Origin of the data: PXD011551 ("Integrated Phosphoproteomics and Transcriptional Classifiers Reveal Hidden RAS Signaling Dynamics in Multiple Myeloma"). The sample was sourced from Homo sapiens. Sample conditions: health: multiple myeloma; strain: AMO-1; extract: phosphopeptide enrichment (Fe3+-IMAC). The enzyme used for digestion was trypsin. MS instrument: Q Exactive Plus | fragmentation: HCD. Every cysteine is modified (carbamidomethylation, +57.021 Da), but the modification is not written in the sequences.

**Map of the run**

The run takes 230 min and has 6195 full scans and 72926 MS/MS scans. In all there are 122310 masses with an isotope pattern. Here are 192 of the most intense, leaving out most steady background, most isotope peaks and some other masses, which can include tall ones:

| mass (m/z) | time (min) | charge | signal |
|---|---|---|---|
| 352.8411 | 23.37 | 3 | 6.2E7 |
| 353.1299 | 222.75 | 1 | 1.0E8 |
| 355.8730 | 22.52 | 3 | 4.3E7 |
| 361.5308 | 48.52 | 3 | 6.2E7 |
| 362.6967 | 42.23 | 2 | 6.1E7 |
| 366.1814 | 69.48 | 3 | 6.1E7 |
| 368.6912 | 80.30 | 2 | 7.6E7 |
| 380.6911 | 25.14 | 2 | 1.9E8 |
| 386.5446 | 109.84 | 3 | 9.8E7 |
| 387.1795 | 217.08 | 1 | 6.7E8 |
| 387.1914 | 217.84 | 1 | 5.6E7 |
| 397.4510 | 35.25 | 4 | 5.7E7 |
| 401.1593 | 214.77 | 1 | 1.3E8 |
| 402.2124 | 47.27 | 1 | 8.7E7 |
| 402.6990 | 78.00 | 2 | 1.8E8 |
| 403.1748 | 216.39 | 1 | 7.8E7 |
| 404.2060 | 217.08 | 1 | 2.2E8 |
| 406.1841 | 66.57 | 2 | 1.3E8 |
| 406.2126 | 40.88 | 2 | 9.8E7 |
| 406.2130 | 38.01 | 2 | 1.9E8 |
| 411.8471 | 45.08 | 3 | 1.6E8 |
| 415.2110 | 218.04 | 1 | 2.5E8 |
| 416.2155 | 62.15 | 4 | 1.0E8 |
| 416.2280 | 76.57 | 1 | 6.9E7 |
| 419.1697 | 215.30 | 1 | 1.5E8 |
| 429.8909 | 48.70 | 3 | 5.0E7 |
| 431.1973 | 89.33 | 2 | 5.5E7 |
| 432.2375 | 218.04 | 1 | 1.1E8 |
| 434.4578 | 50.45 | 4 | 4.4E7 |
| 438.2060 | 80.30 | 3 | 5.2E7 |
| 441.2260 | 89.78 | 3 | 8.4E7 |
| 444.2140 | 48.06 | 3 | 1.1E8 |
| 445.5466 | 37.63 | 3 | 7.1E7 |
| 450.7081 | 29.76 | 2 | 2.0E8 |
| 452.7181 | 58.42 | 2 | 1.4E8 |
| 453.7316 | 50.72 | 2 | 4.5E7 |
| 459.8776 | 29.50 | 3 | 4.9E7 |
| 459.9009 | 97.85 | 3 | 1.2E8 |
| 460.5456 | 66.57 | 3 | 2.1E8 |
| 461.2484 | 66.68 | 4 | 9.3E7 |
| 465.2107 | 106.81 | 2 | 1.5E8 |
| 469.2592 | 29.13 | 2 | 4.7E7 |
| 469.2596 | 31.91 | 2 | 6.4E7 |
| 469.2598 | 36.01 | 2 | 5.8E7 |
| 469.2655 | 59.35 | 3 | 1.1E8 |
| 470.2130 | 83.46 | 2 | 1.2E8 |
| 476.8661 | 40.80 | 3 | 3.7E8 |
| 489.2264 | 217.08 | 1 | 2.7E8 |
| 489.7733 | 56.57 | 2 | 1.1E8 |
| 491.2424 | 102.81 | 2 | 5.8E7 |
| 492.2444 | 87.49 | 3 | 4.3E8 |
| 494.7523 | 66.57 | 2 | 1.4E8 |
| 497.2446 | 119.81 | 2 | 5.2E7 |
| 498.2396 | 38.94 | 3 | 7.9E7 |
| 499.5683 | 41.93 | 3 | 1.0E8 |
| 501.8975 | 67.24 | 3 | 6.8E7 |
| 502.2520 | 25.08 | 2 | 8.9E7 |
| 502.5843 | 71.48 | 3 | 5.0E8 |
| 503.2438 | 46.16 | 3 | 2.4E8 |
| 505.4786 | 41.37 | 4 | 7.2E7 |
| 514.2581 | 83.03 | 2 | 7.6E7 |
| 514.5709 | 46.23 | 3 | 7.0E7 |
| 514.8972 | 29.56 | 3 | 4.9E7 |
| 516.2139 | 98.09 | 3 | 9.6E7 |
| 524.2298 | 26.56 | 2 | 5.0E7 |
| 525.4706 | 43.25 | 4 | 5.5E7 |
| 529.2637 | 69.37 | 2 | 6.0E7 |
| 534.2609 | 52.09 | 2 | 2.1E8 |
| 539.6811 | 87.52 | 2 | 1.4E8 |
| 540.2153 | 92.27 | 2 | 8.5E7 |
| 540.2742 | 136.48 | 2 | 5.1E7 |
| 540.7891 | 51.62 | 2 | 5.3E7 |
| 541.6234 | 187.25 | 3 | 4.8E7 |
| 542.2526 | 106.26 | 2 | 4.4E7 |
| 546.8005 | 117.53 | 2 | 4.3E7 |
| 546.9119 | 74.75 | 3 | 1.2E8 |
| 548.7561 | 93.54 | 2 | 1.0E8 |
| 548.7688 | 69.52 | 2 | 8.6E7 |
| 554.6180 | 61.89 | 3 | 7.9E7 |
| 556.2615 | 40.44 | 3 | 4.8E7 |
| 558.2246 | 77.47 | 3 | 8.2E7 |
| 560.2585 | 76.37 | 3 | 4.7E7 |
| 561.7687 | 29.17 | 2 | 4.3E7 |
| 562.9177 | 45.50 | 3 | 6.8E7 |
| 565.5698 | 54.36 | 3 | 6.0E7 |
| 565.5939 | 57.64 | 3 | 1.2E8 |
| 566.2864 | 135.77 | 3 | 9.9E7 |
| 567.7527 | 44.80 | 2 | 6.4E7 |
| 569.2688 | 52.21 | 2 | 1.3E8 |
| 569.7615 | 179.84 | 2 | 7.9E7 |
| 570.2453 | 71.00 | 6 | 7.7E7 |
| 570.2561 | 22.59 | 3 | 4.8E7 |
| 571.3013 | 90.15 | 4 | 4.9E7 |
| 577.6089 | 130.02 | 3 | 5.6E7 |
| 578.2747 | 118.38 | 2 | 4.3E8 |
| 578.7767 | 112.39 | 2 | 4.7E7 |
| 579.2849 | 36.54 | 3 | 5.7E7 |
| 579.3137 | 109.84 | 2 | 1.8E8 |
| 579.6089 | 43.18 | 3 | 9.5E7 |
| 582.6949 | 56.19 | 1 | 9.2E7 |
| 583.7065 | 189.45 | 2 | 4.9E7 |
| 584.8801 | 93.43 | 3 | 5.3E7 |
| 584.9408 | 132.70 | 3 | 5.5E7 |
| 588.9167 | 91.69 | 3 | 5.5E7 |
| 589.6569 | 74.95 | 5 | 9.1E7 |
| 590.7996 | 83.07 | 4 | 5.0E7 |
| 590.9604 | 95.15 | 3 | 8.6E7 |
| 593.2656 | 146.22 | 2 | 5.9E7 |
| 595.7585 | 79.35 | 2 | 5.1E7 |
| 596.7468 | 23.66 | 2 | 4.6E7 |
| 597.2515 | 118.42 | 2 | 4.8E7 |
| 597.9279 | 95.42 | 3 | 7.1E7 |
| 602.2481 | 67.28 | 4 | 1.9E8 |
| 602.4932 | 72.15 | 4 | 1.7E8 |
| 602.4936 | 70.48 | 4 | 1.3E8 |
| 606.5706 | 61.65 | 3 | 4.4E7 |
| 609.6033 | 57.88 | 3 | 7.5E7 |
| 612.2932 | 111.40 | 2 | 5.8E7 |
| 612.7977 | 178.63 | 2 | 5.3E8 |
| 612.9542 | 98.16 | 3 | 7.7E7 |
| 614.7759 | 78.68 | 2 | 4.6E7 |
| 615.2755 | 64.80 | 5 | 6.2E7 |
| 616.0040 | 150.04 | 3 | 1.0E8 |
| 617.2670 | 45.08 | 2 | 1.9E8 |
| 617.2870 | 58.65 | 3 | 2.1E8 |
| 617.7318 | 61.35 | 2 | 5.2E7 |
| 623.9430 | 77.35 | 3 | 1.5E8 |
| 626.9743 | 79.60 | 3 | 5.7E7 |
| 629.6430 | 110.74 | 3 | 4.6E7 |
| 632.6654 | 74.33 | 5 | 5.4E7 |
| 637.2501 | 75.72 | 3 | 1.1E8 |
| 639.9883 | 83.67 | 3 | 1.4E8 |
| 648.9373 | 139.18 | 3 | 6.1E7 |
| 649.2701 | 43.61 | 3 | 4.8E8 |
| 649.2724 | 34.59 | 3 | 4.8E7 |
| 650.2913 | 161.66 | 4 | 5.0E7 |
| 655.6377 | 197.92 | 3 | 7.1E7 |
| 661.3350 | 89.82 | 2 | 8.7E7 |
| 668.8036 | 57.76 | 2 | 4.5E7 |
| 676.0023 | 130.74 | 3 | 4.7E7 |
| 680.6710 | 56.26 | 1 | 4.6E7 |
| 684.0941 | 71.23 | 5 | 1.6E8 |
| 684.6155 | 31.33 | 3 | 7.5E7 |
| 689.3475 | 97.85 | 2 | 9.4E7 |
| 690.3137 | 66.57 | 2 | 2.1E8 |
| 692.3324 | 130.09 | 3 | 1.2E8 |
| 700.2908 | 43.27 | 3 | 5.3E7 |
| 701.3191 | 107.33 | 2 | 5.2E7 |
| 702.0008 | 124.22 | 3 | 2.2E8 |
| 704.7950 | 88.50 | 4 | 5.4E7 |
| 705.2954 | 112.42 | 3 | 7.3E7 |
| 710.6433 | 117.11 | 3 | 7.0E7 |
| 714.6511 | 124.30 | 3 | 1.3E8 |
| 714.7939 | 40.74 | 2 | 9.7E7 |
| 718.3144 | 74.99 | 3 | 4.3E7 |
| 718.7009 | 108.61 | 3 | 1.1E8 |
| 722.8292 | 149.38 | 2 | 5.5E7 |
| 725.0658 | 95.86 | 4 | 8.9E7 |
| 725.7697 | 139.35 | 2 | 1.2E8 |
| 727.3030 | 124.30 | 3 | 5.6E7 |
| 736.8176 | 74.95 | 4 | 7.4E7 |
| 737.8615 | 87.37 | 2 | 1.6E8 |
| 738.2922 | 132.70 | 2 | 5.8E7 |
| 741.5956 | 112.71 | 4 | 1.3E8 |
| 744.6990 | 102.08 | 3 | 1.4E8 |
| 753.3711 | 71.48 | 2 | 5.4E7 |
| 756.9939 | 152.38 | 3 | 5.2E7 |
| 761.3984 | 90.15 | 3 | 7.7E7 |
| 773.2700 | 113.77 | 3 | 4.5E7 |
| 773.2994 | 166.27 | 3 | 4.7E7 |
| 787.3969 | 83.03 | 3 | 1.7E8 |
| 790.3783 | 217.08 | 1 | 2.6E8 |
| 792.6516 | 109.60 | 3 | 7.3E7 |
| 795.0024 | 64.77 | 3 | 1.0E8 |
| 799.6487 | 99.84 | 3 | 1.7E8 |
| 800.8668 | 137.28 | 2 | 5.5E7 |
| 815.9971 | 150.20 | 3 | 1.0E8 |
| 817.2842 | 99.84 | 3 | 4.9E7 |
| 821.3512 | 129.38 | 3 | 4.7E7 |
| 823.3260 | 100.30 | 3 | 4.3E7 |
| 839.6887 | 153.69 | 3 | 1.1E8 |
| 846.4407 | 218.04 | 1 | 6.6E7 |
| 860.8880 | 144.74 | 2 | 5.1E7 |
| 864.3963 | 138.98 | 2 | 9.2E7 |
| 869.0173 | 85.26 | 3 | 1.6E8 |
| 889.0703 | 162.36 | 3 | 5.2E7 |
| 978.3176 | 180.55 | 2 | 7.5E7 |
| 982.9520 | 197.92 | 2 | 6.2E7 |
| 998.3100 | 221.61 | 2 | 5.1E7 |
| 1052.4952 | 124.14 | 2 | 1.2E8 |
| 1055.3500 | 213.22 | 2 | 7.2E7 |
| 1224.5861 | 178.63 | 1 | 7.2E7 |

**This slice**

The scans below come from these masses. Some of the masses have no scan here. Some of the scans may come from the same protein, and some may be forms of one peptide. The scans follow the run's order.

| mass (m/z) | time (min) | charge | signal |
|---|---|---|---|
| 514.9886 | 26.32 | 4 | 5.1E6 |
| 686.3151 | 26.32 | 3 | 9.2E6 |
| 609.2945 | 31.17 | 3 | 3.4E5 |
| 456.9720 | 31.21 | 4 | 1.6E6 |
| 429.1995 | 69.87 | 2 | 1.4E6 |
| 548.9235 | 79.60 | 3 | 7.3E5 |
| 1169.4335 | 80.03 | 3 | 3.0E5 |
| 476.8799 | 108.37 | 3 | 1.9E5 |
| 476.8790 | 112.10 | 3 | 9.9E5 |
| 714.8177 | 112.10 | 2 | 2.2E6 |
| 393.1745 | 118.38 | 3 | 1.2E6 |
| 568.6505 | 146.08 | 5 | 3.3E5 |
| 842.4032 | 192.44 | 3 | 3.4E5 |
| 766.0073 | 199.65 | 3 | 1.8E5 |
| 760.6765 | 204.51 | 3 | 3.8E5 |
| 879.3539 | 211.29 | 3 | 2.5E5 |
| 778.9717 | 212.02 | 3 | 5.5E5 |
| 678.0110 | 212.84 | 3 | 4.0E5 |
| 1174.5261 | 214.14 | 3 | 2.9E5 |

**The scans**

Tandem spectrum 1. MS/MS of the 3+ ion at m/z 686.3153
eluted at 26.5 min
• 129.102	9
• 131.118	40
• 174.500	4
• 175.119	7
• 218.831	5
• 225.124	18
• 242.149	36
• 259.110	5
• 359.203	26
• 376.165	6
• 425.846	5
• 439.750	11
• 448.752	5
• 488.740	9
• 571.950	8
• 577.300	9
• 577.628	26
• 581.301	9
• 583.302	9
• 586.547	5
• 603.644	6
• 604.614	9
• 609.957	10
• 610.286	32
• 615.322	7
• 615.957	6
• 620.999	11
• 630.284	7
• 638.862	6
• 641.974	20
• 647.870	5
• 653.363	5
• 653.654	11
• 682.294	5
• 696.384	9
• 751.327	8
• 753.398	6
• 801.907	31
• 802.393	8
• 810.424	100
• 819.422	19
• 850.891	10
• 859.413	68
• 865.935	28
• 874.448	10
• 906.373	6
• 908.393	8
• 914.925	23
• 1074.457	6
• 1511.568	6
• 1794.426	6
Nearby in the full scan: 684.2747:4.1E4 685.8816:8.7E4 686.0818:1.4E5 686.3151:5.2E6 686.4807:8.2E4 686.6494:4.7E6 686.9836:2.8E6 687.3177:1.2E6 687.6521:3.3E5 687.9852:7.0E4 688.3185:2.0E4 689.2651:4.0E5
Identified fragments:
  175.12 y1
  359.20 y3
  682.29 y5
  630.28 y10++
  908.39 y15++
  242.15 b2
  751.33 y6-H3PO4
  376.17 y6-H3PO4++
  488.74 y8-H3PO4++
  581.30 y10-H3PO4++
  802.39 y14-H3PO4++
  859.41 y15-H3PO4++
  225.12 b2-NH3
  653.65 prec-H3PO4+++
Best candidate: IQNNDNVGKPKS[Phospho]RS[Phospho]PSR
Assignment confidence: high, 95%
Source protein: Serine/arginine-rich splicing factor 4 (SRSF4, Q08170)

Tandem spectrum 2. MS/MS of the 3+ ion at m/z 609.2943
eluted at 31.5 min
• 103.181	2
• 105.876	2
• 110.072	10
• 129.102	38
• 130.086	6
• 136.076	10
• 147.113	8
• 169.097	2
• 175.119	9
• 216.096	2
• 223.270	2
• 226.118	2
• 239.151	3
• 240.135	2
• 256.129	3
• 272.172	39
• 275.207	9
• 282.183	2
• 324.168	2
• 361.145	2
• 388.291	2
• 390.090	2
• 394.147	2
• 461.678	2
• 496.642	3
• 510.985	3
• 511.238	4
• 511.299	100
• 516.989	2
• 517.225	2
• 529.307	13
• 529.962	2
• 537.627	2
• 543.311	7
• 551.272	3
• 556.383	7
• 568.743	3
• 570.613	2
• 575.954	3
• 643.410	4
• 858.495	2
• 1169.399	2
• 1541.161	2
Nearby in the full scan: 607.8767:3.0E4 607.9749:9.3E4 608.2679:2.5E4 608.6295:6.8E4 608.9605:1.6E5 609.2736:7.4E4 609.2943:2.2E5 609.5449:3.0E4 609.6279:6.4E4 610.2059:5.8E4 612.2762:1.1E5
Identified fragments:
  147.11 y1
  275.21 y2
  388.29 y3
  556.38 y5
  643.41 y6
  858.50 y8
  551.27 y9++
  129.10 y1-H2O
  130.09 y1-NH3
  239.15 b2-H2O
  240.14 b2-NH3
  110.07 H immonium
  136.08 Y immonium
Best candidate: QKSDHGAY[Phospho]SQSPAIKK picked at isotope +1
Assignment confidence: moderate, 70%
Competing matches: QKS[Phospho]DHGAYSQSPAIKK picked at isotope +1 (very low, 10%); QKSDHGAYS[Phospho]QSPAIKK picked at isotope +1 (very low, 5%)
These differ only in where the modification sits.
Source protein: DDB1- and CUL4-associated factor 1 (DCAF1, Q9Y4B6)

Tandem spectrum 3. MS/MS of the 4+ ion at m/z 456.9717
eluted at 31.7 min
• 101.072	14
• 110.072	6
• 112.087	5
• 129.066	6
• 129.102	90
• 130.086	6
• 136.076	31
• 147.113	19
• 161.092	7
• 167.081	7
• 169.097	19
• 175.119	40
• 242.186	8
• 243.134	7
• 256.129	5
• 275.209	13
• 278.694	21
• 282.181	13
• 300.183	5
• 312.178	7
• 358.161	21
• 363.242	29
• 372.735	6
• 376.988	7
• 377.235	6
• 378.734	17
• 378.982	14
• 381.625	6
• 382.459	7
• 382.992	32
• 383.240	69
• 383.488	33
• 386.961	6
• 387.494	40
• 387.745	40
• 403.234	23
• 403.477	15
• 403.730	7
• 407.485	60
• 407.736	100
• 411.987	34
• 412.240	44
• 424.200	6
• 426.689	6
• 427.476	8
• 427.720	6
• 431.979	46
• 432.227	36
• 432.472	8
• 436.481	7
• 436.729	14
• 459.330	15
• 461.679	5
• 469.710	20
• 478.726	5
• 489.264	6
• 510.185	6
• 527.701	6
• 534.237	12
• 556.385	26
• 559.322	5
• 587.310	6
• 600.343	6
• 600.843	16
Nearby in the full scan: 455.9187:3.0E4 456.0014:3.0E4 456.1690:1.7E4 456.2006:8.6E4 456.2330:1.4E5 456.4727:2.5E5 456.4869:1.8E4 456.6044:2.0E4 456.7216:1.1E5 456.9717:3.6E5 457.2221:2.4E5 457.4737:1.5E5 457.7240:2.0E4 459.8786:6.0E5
Identified fragments:
  147.11 y1
  275.21 y2
  459.33 y4
  556.39 y5
  278.69 y5++
  527.70 b9++
  129.10 y1-H2O
  130.09 y1-NH3
  377.24 y7-H2O++
  101.07 a1
  432.47 prec-H3PO4++++
  110.07 H immonium
  136.08 Y immonium
Best candidate: QKSDHGAY[Phospho]SQSPAIKK
Assignment confidence: low, 45%
Competing matches: QKSDHGAYSQS[Phospho]PAIKK (very low, 35%); QKS[Phospho]DHGAYSQSPAIKK (very low, 5%); other (very low, 15%)
These differ only in where the modification sits.
Source protein: DDB1- and CUL4-associated factor 1 (DCAF1, Q9Y4B6)

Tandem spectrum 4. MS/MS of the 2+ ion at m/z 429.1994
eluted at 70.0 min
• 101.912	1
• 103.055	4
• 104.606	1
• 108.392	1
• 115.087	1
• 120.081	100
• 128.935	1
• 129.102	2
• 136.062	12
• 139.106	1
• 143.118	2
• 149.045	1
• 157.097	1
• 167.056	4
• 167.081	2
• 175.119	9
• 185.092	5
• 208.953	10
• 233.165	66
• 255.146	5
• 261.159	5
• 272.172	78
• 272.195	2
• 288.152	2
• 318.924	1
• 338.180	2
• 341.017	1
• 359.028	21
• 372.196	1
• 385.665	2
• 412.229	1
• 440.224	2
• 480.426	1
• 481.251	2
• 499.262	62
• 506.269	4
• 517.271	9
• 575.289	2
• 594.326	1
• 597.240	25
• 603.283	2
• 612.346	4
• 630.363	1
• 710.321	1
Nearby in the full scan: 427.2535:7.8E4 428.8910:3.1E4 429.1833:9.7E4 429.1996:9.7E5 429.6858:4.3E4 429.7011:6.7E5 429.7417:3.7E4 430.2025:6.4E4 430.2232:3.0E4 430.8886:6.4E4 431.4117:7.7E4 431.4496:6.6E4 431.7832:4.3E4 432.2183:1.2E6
Identified fragments:
  175.12 y1
  272.17 y2
  597.24 y5
  710.32 y6
  261.16 b2
  255.15 y2-NH3
  412.23 y4-H2O
  499.26 y5-H3PO4
  612.35 y6-H3PO4
  233.17 a2
  120.08 F immonium
Best candidate: FIS[Phospho]GTPR
Assignment confidence: low, 60%
Competing matches: FISGT[Phospho]PR (very low, 35%)
These differ only in where the modification sits.
Source protein: DDB1- and CUL4-associated factor 1 (DCAF1, Q9Y4B6)

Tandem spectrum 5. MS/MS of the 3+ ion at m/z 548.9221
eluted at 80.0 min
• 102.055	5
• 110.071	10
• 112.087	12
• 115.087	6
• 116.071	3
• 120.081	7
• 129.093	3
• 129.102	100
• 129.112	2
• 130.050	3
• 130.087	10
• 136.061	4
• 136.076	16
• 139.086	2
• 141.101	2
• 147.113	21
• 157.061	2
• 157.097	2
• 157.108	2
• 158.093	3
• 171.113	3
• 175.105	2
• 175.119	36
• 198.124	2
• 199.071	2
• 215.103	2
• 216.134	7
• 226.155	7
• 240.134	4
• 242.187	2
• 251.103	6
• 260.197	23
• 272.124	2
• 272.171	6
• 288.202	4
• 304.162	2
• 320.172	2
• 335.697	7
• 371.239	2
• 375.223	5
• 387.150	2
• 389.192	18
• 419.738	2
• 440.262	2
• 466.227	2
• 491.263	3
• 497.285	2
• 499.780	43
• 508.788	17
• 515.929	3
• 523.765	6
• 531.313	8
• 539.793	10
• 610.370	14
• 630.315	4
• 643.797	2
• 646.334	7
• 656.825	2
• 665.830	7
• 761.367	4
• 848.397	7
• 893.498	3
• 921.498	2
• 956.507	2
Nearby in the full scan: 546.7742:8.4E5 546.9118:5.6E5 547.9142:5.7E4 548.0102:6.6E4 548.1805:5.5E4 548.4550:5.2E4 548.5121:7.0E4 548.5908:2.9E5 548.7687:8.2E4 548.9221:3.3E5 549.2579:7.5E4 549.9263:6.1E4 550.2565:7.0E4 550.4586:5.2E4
Identified fragments:
  147.11 y1
  260.20 y2
  375.22 y3
  531.31 y5
  646.33 y6
  761.37 y7
  848.40 y8
  216.13 b2
  129.10 y1-H2O
  130.09 y1-NH3
  242.19 y2-H2O
  665.83 y13-H3PO4++
  198.12 b2-H2O
  643.80 b13-H3PO4++
  515.93 prec-H3PO4+++
  272.12 internal DGV
  387.15 internal DDGV
Best candidate: SKGKDS[Phospho]LSDDGVDLK picked at isotope +1
Assignment confidence: high, 90%
Competing matches: SKGKDSLS[Phospho]DDGVDLK picked at isotope +1 (very low, 5%)
These differ only in where the modification sits.
Source protein: Tyrosine-protein kinase Lyn (LYN, P07948)

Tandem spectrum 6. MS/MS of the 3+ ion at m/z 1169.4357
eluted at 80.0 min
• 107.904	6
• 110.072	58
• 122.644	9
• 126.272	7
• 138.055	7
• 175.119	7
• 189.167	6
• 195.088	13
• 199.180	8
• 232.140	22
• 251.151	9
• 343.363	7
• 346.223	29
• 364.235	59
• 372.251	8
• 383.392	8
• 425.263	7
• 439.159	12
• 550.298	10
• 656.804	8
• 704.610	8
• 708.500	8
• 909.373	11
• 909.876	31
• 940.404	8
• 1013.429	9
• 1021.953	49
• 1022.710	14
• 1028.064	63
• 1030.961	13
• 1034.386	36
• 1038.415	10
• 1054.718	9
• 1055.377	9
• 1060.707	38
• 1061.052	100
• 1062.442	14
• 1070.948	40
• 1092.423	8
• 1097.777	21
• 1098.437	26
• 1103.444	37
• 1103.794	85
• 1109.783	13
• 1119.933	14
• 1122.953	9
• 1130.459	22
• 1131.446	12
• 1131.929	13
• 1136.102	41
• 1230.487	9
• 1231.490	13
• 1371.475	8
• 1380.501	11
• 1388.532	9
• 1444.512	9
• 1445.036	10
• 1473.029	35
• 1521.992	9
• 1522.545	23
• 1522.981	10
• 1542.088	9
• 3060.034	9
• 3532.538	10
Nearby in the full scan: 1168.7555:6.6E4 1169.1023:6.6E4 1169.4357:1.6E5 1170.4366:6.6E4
Identified fragments:
  175.12 y1
  232.14 y2
  940.40 y10
  909.37 y19++
  1038.42 y21++
  1131.45 y23++
  364.24 b3
  550.30 b5
  1122.95 y23-NH3++
  1230.49 y25-H3PO4++
  1371.48 y27-H3PO4++
  346.22 b3-H2O
  199.18 a2
  1136.10 prec-H3PO4+++
  110.07 H immonium
  909.88 y19++ isotope
Best candidate: LIHGEDS[Phospho]DS[Phospho]EGEEEGRGSSGCSEAGGAGHEEGR picked at isotope +2
Assignment confidence: high, 90%
Source protein: (E3-independent) E2 ubiquitin-conjugating enzyme (UBE2O, Q9C0C9)

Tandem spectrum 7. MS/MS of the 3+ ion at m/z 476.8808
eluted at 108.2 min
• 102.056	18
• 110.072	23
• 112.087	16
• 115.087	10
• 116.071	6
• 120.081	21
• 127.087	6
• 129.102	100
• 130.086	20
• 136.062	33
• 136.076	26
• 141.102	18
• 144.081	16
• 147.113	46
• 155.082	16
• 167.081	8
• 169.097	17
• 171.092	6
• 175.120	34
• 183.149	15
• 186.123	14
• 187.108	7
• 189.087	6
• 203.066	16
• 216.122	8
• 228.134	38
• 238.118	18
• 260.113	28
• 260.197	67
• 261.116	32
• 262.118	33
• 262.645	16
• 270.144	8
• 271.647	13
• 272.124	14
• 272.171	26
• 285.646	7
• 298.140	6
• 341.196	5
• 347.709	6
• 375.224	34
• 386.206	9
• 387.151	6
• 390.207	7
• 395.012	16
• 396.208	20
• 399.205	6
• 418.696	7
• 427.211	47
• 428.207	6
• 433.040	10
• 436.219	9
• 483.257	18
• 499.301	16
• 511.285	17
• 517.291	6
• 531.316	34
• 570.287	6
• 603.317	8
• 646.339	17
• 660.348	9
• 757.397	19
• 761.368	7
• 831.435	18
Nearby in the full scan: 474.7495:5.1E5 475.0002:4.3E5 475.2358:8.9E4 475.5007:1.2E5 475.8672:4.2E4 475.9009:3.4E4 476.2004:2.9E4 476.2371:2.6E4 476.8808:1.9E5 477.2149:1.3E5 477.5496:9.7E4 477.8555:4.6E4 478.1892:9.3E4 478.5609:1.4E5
Identified fragments:
  147.11 y1
  260.20 y2
  375.22 y3
  531.32 y5
  646.34 y6
  761.37 y7
  186.12 b2
  129.10 y1-H2O
  130.09 y1-NH3
  169.10 b2-NH3
  483.26 b5-H3PO4
  570.29 b6-H3PO4
  285.65 b6-H3PO4++
  272.12 internal DGV
  387.15 internal DDGV
Best candidate: GKDS[Phospho]LSDDGVDLK
Assignment confidence: high, 85%
Competing matches: GKDSLS[Phospho]DDGVDLK (very low, 15%)
These differ only in where the modification sits.
Source protein: Tyrosine-protein kinase Lyn (LYN, P07948)

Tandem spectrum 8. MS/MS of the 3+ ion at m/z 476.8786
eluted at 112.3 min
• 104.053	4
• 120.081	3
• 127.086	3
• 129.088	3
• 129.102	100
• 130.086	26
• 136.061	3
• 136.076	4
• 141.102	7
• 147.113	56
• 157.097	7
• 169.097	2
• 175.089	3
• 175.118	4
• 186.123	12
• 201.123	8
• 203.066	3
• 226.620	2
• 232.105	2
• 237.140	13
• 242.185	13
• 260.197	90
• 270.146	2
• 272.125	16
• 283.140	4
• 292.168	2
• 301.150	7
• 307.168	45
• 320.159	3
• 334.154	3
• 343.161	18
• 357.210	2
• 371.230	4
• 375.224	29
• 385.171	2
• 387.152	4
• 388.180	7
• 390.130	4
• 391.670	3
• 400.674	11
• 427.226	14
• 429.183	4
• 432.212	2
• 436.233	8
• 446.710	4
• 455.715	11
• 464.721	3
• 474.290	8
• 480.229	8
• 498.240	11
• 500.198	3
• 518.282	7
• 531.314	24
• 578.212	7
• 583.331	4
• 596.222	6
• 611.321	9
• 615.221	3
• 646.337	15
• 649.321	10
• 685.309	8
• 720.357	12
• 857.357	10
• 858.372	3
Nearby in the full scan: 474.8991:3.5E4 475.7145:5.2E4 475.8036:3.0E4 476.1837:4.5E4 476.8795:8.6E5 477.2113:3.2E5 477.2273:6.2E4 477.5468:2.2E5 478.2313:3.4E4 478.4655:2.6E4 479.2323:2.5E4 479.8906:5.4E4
The same precursor as scan 7, but 4 min later. A modification may sit on another residue here, which would move the fragments between the two sites. Recurring here: that scan's b2, y1, y2, y3, y5 and y6.
Identified fragments:
  147.11 y1
  260.20 y2
  375.22 y3
  474.29 y4
  531.31 y5
  646.34 y6
  186.12 b2
  301.15 b3
  388.18 b4
  129.10 y1-H2O
  130.09 y1-NH3
  242.19 y2-H2O
  357.21 y3-H2O
  169.10 b2-NH3
  283.14 b3-H2O
  685.31 b7-H3PO4
  343.16 b7-H3PO4++
  400.67 b8-H3PO4++
  857.36 b9-H3PO4
  429.18 b9-H3PO4++
  157.10 internal GV
  201.12 internal SL
  203.07 internal DS
  272.13 internal DGV
  387.15 internal DDGV
Best candidate: GKDSLS[Phospho]DDGVDLK
Assignment confidence: high, 95%
Source protein: Tyrosine-protein kinase Lyn (LYN, P07948)

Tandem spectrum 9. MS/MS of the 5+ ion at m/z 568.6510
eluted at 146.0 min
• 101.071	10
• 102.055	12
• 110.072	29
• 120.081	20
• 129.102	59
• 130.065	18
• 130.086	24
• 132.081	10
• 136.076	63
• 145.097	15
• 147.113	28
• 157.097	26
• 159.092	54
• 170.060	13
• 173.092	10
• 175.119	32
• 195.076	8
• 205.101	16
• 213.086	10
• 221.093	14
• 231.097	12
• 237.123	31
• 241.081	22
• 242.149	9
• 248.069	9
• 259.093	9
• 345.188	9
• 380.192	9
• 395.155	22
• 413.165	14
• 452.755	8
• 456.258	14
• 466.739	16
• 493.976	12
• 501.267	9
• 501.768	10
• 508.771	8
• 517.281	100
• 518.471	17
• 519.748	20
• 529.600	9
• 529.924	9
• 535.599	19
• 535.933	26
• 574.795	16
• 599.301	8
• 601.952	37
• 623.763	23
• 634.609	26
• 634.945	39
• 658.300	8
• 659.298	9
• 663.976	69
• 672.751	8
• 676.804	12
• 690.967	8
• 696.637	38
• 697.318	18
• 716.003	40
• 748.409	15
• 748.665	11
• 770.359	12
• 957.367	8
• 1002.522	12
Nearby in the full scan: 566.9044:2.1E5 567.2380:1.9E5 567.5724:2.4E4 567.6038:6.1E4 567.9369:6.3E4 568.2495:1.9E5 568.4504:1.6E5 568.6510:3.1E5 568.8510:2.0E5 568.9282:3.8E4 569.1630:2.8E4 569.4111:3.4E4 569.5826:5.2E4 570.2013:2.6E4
Identified fragments:
  175.12 y1
  748.41 y7
  452.76 y8++
  517.28 y9++
  345.19 y9+++
  574.80 y10++
  259.09 b2
  508.77 y9-NH3++
  241.08 b2-H2O
  413.17 b4-H2O
  102.06 a1
  231.10 a2
  120.08 F immonium
  136.08 Y immonium
  159.09 W immonium
Best candidate: EEATY[Phospho]GVWAERDSDDERPSFGGKR picked at isotope +2
Assignment confidence: low, 55%
Competing matches: EEAT[Phospho]YGVWAERDSDDERPSFGGKR picked at isotope +2 (very low, 25%); EEATYGVWAERDS[Phospho]DDERPSFGGKR picked at isotope +2 (very low, 5%)
These differ only in where the modification sits.
Source protein: Tuftelin-interacting protein 11 (TFIP11, Q9UBB9)

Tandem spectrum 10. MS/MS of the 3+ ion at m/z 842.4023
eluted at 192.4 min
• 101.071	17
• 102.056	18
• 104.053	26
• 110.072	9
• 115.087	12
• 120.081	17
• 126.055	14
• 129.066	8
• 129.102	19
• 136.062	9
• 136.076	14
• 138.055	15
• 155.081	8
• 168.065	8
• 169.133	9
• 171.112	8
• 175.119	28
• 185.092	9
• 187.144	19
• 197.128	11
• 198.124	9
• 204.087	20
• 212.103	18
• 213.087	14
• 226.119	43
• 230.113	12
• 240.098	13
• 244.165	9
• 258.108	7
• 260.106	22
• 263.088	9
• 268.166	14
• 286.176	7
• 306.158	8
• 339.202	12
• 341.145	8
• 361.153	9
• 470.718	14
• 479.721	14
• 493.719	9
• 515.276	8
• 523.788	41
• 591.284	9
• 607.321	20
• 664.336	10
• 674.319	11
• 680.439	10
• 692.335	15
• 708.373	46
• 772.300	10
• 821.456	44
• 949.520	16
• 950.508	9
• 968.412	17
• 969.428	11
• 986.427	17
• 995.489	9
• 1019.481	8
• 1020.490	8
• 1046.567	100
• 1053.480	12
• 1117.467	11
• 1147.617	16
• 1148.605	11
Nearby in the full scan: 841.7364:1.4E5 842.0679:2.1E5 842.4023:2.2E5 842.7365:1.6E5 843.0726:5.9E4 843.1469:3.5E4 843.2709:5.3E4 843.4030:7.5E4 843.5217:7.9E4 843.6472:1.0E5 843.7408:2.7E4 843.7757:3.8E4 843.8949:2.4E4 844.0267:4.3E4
Identified fragments:
  175.12 y1
  306.16 y2
  607.32 y5
  708.37 y6
  821.46 y7
  949.52 y8
  1046.57 y9
  523.79 y9++
  1147.62 y10
  258.11 b2
  986.43 b8
  493.72 b8++
  1117.47 b9
  515.28 y9-NH3++
  1148.61 y20-H3PO4++
  240.10 b2-H2O
  341.15 b3-H2O
  591.28 b5-H2O
  692.34 b6-H3PO4
  772.30 b6-H2O
  968.41 b8-H2O
  1019.48 b9-H3PO4
  102.06 a1
  230.11 a2
  169.13 internal PV-CO
  197.13 internal PV
  198.12 internal PQ-CO
  226.12 internal PQ
  260.11 internal MQ
  263.09 internal MM
  339.20 internal PQL
  361.15 internal MQT
  101.07 Q immonium
  104.05 M immonium
  110.07 H immonium
  1020.49 b9-H3PO4 isotope
Best candidate: EQTLHT[Phospho]PVMMQTPQLTSTIMR picked at isotope +2
Assignment confidence: low, 60%
Competing matches: EQT[Phospho]LHTPVMMQTPQLTSTIMR picked at isotope +2 (very low, 35%)
These differ only in where the modification sits.
Source protein: Cohesin subunit SA-2 (STAG2, Q8N3U4)

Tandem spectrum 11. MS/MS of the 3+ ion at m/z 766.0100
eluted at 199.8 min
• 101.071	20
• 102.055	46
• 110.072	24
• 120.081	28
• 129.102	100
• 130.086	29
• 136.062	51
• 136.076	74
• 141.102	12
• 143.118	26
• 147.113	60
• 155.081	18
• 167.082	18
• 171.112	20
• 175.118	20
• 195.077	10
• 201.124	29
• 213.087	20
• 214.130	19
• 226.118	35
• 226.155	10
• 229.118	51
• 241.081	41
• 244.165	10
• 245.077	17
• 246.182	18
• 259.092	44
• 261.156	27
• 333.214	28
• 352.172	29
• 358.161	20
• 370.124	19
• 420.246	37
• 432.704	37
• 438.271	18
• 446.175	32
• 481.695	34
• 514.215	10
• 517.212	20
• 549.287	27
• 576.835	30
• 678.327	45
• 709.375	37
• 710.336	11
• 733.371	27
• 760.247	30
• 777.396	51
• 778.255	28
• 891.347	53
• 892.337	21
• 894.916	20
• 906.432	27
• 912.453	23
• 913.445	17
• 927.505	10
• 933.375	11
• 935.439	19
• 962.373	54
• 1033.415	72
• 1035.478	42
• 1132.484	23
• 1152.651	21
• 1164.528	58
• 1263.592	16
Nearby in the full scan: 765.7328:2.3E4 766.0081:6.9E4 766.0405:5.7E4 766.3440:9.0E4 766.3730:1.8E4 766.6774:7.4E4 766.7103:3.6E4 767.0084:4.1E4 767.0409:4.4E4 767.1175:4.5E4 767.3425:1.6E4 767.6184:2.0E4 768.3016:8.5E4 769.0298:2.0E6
Identified fragments:
  147.11 y1
  246.18 y2
  333.21 y3
  420.25 y4
  549.29 y5
  678.33 y6
  777.40 y7
  906.43 y8
  1035.48 y9
  1164.53 y10
  1263.59 y11
  214.13 b2
  778.26 b6
  891.35 b7
  446.18 b7++
  962.37 b8
  481.70 b8++
  1033.42 b9
  517.21 b9++
  1132.48 b10
  129.10 y1-H2O
  130.09 y1-NH3
  760.25 b6-H2O
  432.70 b8-H3PO4++
  935.44 b9-H3PO4
  143.12 internal AV-CO
  171.11 internal AV
  201.12 internal VE-CO
  229.12 internal VE
  241.08 internal EE-H2O
  259.09 internal EE
  358.16 internal VEE
  102.06 E immonium
  136.08 Y immonium
Best candidate: RGS[Phospho]M[Oxidation]SYLAAVEEEVEESSVK
Assignment confidence: low, 45%
Competing matches: RGSM[Oxidation]SY[Phospho]LAAVEEEVEESSVK (very low, 30%); RGSM[Oxidation]S[Phospho]YLAAVEEEVEESSVK (very low, 25%)
These differ only in where the modification sits.
Source protein: Nesprin-2 (SYNE2, Q8WXH0)

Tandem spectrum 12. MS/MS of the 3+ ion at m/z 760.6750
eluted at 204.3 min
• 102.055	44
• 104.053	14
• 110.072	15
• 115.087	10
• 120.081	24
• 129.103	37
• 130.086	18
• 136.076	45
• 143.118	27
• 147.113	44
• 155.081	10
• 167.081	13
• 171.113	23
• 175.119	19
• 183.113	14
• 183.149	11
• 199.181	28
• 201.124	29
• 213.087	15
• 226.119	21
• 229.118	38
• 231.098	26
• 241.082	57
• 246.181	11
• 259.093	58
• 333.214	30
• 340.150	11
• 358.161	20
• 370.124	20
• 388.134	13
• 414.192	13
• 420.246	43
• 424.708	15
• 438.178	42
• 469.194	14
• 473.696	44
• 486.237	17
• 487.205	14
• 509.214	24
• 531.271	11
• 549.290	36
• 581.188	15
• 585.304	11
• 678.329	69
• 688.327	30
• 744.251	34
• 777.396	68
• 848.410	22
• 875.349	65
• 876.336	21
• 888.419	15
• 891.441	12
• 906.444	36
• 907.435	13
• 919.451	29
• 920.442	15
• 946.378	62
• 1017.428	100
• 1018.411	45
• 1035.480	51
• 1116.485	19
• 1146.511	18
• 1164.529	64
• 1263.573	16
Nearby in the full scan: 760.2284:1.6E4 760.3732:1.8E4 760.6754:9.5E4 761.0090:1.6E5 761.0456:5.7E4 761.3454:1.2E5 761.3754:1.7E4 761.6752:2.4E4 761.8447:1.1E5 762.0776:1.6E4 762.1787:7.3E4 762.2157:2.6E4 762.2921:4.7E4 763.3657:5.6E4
Identified fragments:
  147.11 y1
  246.18 y2
  333.21 y3
  420.25 y4
  549.29 y5
  678.33 y6
  777.40 y7
  906.44 y8
  1035.48 y9
  1164.53 y10
  875.35 b7
  438.18 b7++
  946.38 b8
  473.70 b8++
  1017.43 b9
  509.21 b9++
  1116.49 b10
  129.10 y1-H2O
  130.09 y1-NH3
  531.27 y5-H2O
  888.42 y8-H2O
  1146.51 y10-H2O
  414.19 b4-H3PO4
  581.19 b5-H2O
  744.25 b6-H2O
  848.41 b8-H3PO4
  424.71 b8-H3PO4++
  919.45 b9-H3PO4
  143.12 internal AV-CO
  171.11 internal AV
  201.12 internal VE-CO
  229.12 internal VE
  231.10 internal EE-CO
  241.08 internal EE-H2O
  259.09 internal EE
  340.15 internal VEE-H2O
  358.16 internal VEE
  370.12 internal EEE-H2O
  388.13 internal EEE
  487.21 internal VEEE
  102.06 E immonium
  104.05 M immonium
  136.08 Y immonium
Best candidate: RGS[Phospho]MSYLAAVEEEVEESSVK
Assignment confidence: high, 90%
Competing matches: RGSMS[Phospho]YLAAVEEEVEESSVK (very low, 5%)
These differ only in where the modification sits.
Source protein: Nesprin-2 (SYNE2, Q8WXH0)

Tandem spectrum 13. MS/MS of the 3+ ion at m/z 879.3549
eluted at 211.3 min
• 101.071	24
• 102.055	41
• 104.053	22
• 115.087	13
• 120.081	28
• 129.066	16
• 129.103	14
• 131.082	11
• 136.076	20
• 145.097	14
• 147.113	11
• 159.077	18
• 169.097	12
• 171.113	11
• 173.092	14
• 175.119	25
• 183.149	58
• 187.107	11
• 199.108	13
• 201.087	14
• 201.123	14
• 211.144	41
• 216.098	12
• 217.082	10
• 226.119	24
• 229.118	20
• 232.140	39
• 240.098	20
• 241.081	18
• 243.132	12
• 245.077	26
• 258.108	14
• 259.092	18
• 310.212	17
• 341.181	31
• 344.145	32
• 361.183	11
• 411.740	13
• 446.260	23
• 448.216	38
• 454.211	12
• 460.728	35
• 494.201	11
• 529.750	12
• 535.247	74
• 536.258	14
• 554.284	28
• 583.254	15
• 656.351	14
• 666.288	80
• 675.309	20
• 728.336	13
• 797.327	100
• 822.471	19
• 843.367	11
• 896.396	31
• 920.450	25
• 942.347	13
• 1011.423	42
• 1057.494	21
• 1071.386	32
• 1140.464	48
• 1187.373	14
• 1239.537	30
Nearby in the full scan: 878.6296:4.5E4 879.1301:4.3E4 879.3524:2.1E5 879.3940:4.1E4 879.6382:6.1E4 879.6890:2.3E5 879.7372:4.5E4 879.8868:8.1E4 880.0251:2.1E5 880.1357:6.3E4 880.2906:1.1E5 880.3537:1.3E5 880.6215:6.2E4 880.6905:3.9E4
Identified fragments:
  175.12 y1
  232.14 y2
  361.18 y3
  448.22 y4
  535.25 y5
  666.29 y6
  797.33 y7
  896.40 y8
  1011.42 y9
  1140.46 y10
  1239.54 y11
  159.08 b2
  1187.37 b10
  216.10 y4-NH3++
  341.18 b4-H3PO4
  131.08 a2
  183.15 internal PI-CO
  201.12 internal VE-CO
  211.14 internal PI
  217.08 internal SE
  229.12 internal VE
  241.08 internal EE-H2O
  245.08 internal ED
  259.09 internal EE
  310.21 internal PIV
  344.15 internal VED
  554.28 internal PIVED
  102.06 E immonium
  104.05 M immonium
Best candidate: GTS[Phospho]LMEDDEEPIVEDVMMSSEGR
Assignment confidence: high, 90%
Competing matches: GT[Phospho]SLMEDDEEPIVEDVMMSSEGR (very low, 5%)
These differ only in where the modification sits.
Source protein: Cohesin subunit SA-2 (STAG2, Q8N3U4)

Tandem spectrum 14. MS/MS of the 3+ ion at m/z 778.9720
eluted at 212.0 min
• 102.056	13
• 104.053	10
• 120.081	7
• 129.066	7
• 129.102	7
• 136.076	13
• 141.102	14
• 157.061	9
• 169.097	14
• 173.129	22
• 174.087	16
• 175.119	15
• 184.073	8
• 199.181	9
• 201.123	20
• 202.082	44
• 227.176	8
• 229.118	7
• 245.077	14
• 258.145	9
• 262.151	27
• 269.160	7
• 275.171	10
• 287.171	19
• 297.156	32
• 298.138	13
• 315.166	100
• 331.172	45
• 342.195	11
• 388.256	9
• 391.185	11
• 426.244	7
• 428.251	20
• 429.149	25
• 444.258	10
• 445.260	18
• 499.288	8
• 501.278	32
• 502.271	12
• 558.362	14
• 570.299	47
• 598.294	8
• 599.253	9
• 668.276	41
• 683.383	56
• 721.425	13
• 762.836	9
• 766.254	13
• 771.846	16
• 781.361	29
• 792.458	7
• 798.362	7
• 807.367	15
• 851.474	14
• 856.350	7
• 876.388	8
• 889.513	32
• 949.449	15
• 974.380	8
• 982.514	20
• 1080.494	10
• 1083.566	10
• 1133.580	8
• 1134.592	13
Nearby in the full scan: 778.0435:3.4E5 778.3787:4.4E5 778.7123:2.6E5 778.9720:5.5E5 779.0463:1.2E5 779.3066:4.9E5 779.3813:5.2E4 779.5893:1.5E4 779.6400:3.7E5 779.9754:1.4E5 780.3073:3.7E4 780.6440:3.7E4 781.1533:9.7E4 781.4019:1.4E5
Identified fragments:
  175.12 y1
  262.15 y2
  429.15 y3
  599.25 y5
  766.25 y6
  202.08 b2
  315.17 b3
  428.25 b4
  499.29 b5
  331.17 y3-H3PO4
  444.26 y4-H3PO4
  501.28 y5-H3PO4
  668.28 y6-H3PO4
  781.36 y7-H3PO4
  391.19 y7-H3PO4++
  184.07 b2-H2O
  297.16 b3-H2O
  298.14 b3-NH3
  174.09 a2
  287.17 a3
  129.07 internal AG
  173.13 internal SL-CO
  199.18 internal LL-CO
  201.12 internal SL
  227.18 internal LL
  104.05 M immonium
Best candidate: NSLLAGGDDDTMS[Phospho]VIS[Phospho]GIS[Phospho]SR
Assignment confidence: moderate, 70%
Competing matches: NSLLAGGDDDTMS[Phospho]VIS[Phospho]GISS[Phospho]R (very low, 15%); NSLLAGGDDDT[Phospho]MSVIS[Phospho]GIS[Phospho]SR (very low, 10%)
These differ only in where the modification sits.
Source protein: Cohesin subunit SA-2 (STAG2, Q8N3U4)

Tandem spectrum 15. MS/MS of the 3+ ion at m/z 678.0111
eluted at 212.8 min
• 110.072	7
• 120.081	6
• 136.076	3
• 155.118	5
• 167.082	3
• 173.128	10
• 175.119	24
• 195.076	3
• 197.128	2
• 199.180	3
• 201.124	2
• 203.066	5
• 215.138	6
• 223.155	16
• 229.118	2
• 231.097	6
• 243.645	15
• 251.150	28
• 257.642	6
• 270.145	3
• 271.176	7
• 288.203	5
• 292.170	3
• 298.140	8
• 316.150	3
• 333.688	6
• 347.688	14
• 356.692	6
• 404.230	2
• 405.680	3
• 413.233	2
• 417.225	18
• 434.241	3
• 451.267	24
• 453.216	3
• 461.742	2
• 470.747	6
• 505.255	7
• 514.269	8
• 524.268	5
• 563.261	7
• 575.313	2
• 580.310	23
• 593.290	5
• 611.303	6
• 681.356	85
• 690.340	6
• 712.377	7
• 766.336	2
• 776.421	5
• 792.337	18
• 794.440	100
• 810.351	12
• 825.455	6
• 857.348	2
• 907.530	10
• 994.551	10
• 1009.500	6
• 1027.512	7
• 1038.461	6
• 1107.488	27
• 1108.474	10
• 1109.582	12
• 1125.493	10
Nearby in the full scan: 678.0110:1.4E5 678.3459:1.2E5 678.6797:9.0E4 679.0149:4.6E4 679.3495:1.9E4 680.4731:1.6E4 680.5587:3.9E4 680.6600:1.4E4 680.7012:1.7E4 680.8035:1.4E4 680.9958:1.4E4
Identified fragments:
  175.12 y1
  288.20 y2
  451.27 y3
  580.31 y4
  681.36 y5
  794.44 y6
  907.53 y7
  994.55 y8
  1109.58 y9
  251.15 b2
  810.35 b7
  405.68 b7++
  1038.46 b9
  1125.49 b10
  271.18 y2-NH3
  434.24 y3-NH3
  776.42 y6-H2O
  417.23 b4-H3PO4
  257.64 b5-H3PO4++
  712.38 b7-H3PO4
  792.34 b7-H2O
  356.69 b7-H3PO4++
  825.46 b8-H3PO4
  413.23 b8-H3PO4++
  453.22 b8-H2O++
  470.75 b9-H3PO4++
  1027.51 b10-H3PO4
  1107.49 b10-H2O
  223.16 a2
  173.13 internal SI-CO
  197.13 internal TL-H2O
  201.12 internal SI
  203.07 internal DS
  215.14 internal TL
  229.12 internal LD
  231.10 internal TE
  298.14 internal LDS-H2O
  316.15 internal LDS
  524.27 internal PPTLD
  611.30 internal PPTLDS
  110.07 H immonium
  136.08 Y immonium
Best candidate: HLPS[Phospho]PPTLDSIITEYLR
Assignment confidence: very high, 99%
Source protein: DDB1- and CUL4-associated factor 1 (DCAF1, Q9Y4B6)

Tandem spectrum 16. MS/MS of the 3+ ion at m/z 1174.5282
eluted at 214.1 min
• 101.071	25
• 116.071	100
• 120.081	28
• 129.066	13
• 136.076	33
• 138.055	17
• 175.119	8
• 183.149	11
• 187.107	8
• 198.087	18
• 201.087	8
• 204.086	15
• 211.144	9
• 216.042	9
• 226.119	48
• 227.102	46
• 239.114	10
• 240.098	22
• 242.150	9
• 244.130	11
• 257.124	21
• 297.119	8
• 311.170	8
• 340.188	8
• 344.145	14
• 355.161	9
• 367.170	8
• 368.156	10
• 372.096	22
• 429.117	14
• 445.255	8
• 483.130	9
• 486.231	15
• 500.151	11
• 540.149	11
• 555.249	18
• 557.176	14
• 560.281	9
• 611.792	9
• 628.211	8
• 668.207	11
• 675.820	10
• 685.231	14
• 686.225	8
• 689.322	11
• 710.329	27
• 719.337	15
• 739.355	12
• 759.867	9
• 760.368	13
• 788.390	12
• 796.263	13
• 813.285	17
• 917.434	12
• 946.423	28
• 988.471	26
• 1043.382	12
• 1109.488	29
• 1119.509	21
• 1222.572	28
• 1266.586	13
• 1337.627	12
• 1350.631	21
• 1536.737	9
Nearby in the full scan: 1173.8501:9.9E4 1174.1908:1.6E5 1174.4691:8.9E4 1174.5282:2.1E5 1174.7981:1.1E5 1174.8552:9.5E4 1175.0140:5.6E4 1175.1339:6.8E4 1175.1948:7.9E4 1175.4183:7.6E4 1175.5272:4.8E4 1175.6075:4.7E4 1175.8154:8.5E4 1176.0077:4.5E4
Identified fragments:
  116.07 y1
  244.13 y2
  201.09 b2
  486.23 b4
  946.42 b8
  1109.49 b9
  555.25 b9++
  1222.57 b10
  611.79 b10++
  1350.63 b11
  675.82 b11++
  226.12 y2-H2O
  227.10 y2-NH3
  355.16 y3-NH3
  710.33 b12-H3PO4++
  759.87 b13-H3PO4++
  242.15 internal LQ
  257.12 internal QQ
  344.15 internal LDD
  101.07 Q immonium
  120.08 F immonium
  136.08 Y immonium
  760.37 b13-H3PO4++ isotope
Best candidate: AEERPTFDYLQS[Phospho]VLDDFYTATEGQYQQQP picked at isotope +2
Assignment confidence: very low, 25%
Competing matches: AEERPTFDYLQSVLDDFYTAT[Phospho]EGQYQQQP picked at isotope +2 (very low, 20%); AEERPTFDYLQSVLDDFYT[Phospho]ATEGQYQQQP picked at isotope +2 (very low, 20%); AEERPTFDYLQSVLDDFY[Phospho]TATEGQYQQQP picked at isotope +2 (very low, 15%); other (very low, 20%)
These differ only in where the modification sits.
Source protein: Tyrosine-protein kinase Lyn (LYN, P07948), if the peptide is right

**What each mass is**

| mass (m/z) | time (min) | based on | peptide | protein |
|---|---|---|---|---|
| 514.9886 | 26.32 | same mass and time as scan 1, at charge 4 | IQNNDNVGKPKS[Phospho]RS[Phospho]PSR | SRSF4 |
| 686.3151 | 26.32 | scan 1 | IQNNDNVGKPKS[Phospho]RS[Phospho]PSR | SRSF4 |
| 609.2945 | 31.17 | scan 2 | QKSDHGAY[Phospho]SQSPAIKK picked at isotope +1 (site uncertain) | DCAF1 |
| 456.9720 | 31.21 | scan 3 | QKSDHGAY[Phospho]SQSPAIKK (site uncertain) | DCAF1 |
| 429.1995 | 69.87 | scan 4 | FIS[Phospho]GTPR (site uncertain) | DCAF1 |
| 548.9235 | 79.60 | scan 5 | SKGKDS[Phospho]LSDDGVDLK picked at isotope +1 (site uncertain) | LYN |
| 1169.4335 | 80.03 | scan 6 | LIHGEDS[Phospho]DS[Phospho]EGEEEGRGSSGCSEAGGAGHEEGR picked at isotope +2 | UBE2O |
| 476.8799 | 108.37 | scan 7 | GKDS[Phospho]LSDDGVDLK (site uncertain) | LYN |
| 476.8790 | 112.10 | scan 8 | GKDSLS[Phospho]DDGVDLK | LYN |
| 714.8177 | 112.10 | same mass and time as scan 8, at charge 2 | GKDSLS[Phospho]DDGVDLK | LYN |
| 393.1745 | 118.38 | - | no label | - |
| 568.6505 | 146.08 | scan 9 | EEATY[Phospho]GVWAERDSDDERPSFGGKR picked at isotope +2 (site uncertain) | TFIP11 |
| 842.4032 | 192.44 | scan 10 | EQTLHT[Phospho]PVMMQTPQLTSTIMR picked at isotope +2 (site uncertain) | STAG2 |
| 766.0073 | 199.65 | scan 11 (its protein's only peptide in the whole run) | RGS[Phospho]M[Oxidation]SYLAAVEEEVEESSVK (site uncertain) | SYNE2 (rests on one peptide) |
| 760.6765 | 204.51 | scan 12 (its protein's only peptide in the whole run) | RGS[Phospho]MSYLAAVEEEVEESSVK (site uncertain) | SYNE2 (rests on one peptide) |
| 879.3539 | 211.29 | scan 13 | GTS[Phospho]LMEDDEEPIVEDVMMSSEGR (site uncertain) | STAG2 |
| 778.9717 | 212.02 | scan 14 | NSLLAGGDDDTMS[Phospho]VIS[Phospho]GIS[Phospho]SR (site uncertain) | STAG2 |
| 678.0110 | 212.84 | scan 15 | HLPS[Phospho]PPTLDSIITEYLR | DCAF1 |
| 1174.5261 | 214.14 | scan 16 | AEERPTFDYLQS[Phospho]VLDDFYTATEGQYQQQP picked at isotope +2 (only a guess) | LYN, if the peptide is right |

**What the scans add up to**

- Scans 2, 3, 4 and 15: 3 peptides of DDB1- and CUL4-associated factor 1 (DCAF1, Q9Y4B6). These scans cover residues 702-708, 977-992 and 997-1013 of its 1507 residues.
- Scans 5, 7 and 8: 2 peptides of Tyrosine-protein kinase Lyn (LYN, P07948). These scans cover residues 6-20 of its 512 residues. Scan 16 may belong here too.
- Scans 10, 13 and 14: 3 peptides of Cohesin subunit SA-2 (STAG2, Q8N3U4). These scans cover residues 1046-1066, 1107-1127 and 1159-1181 of its 1231 residues.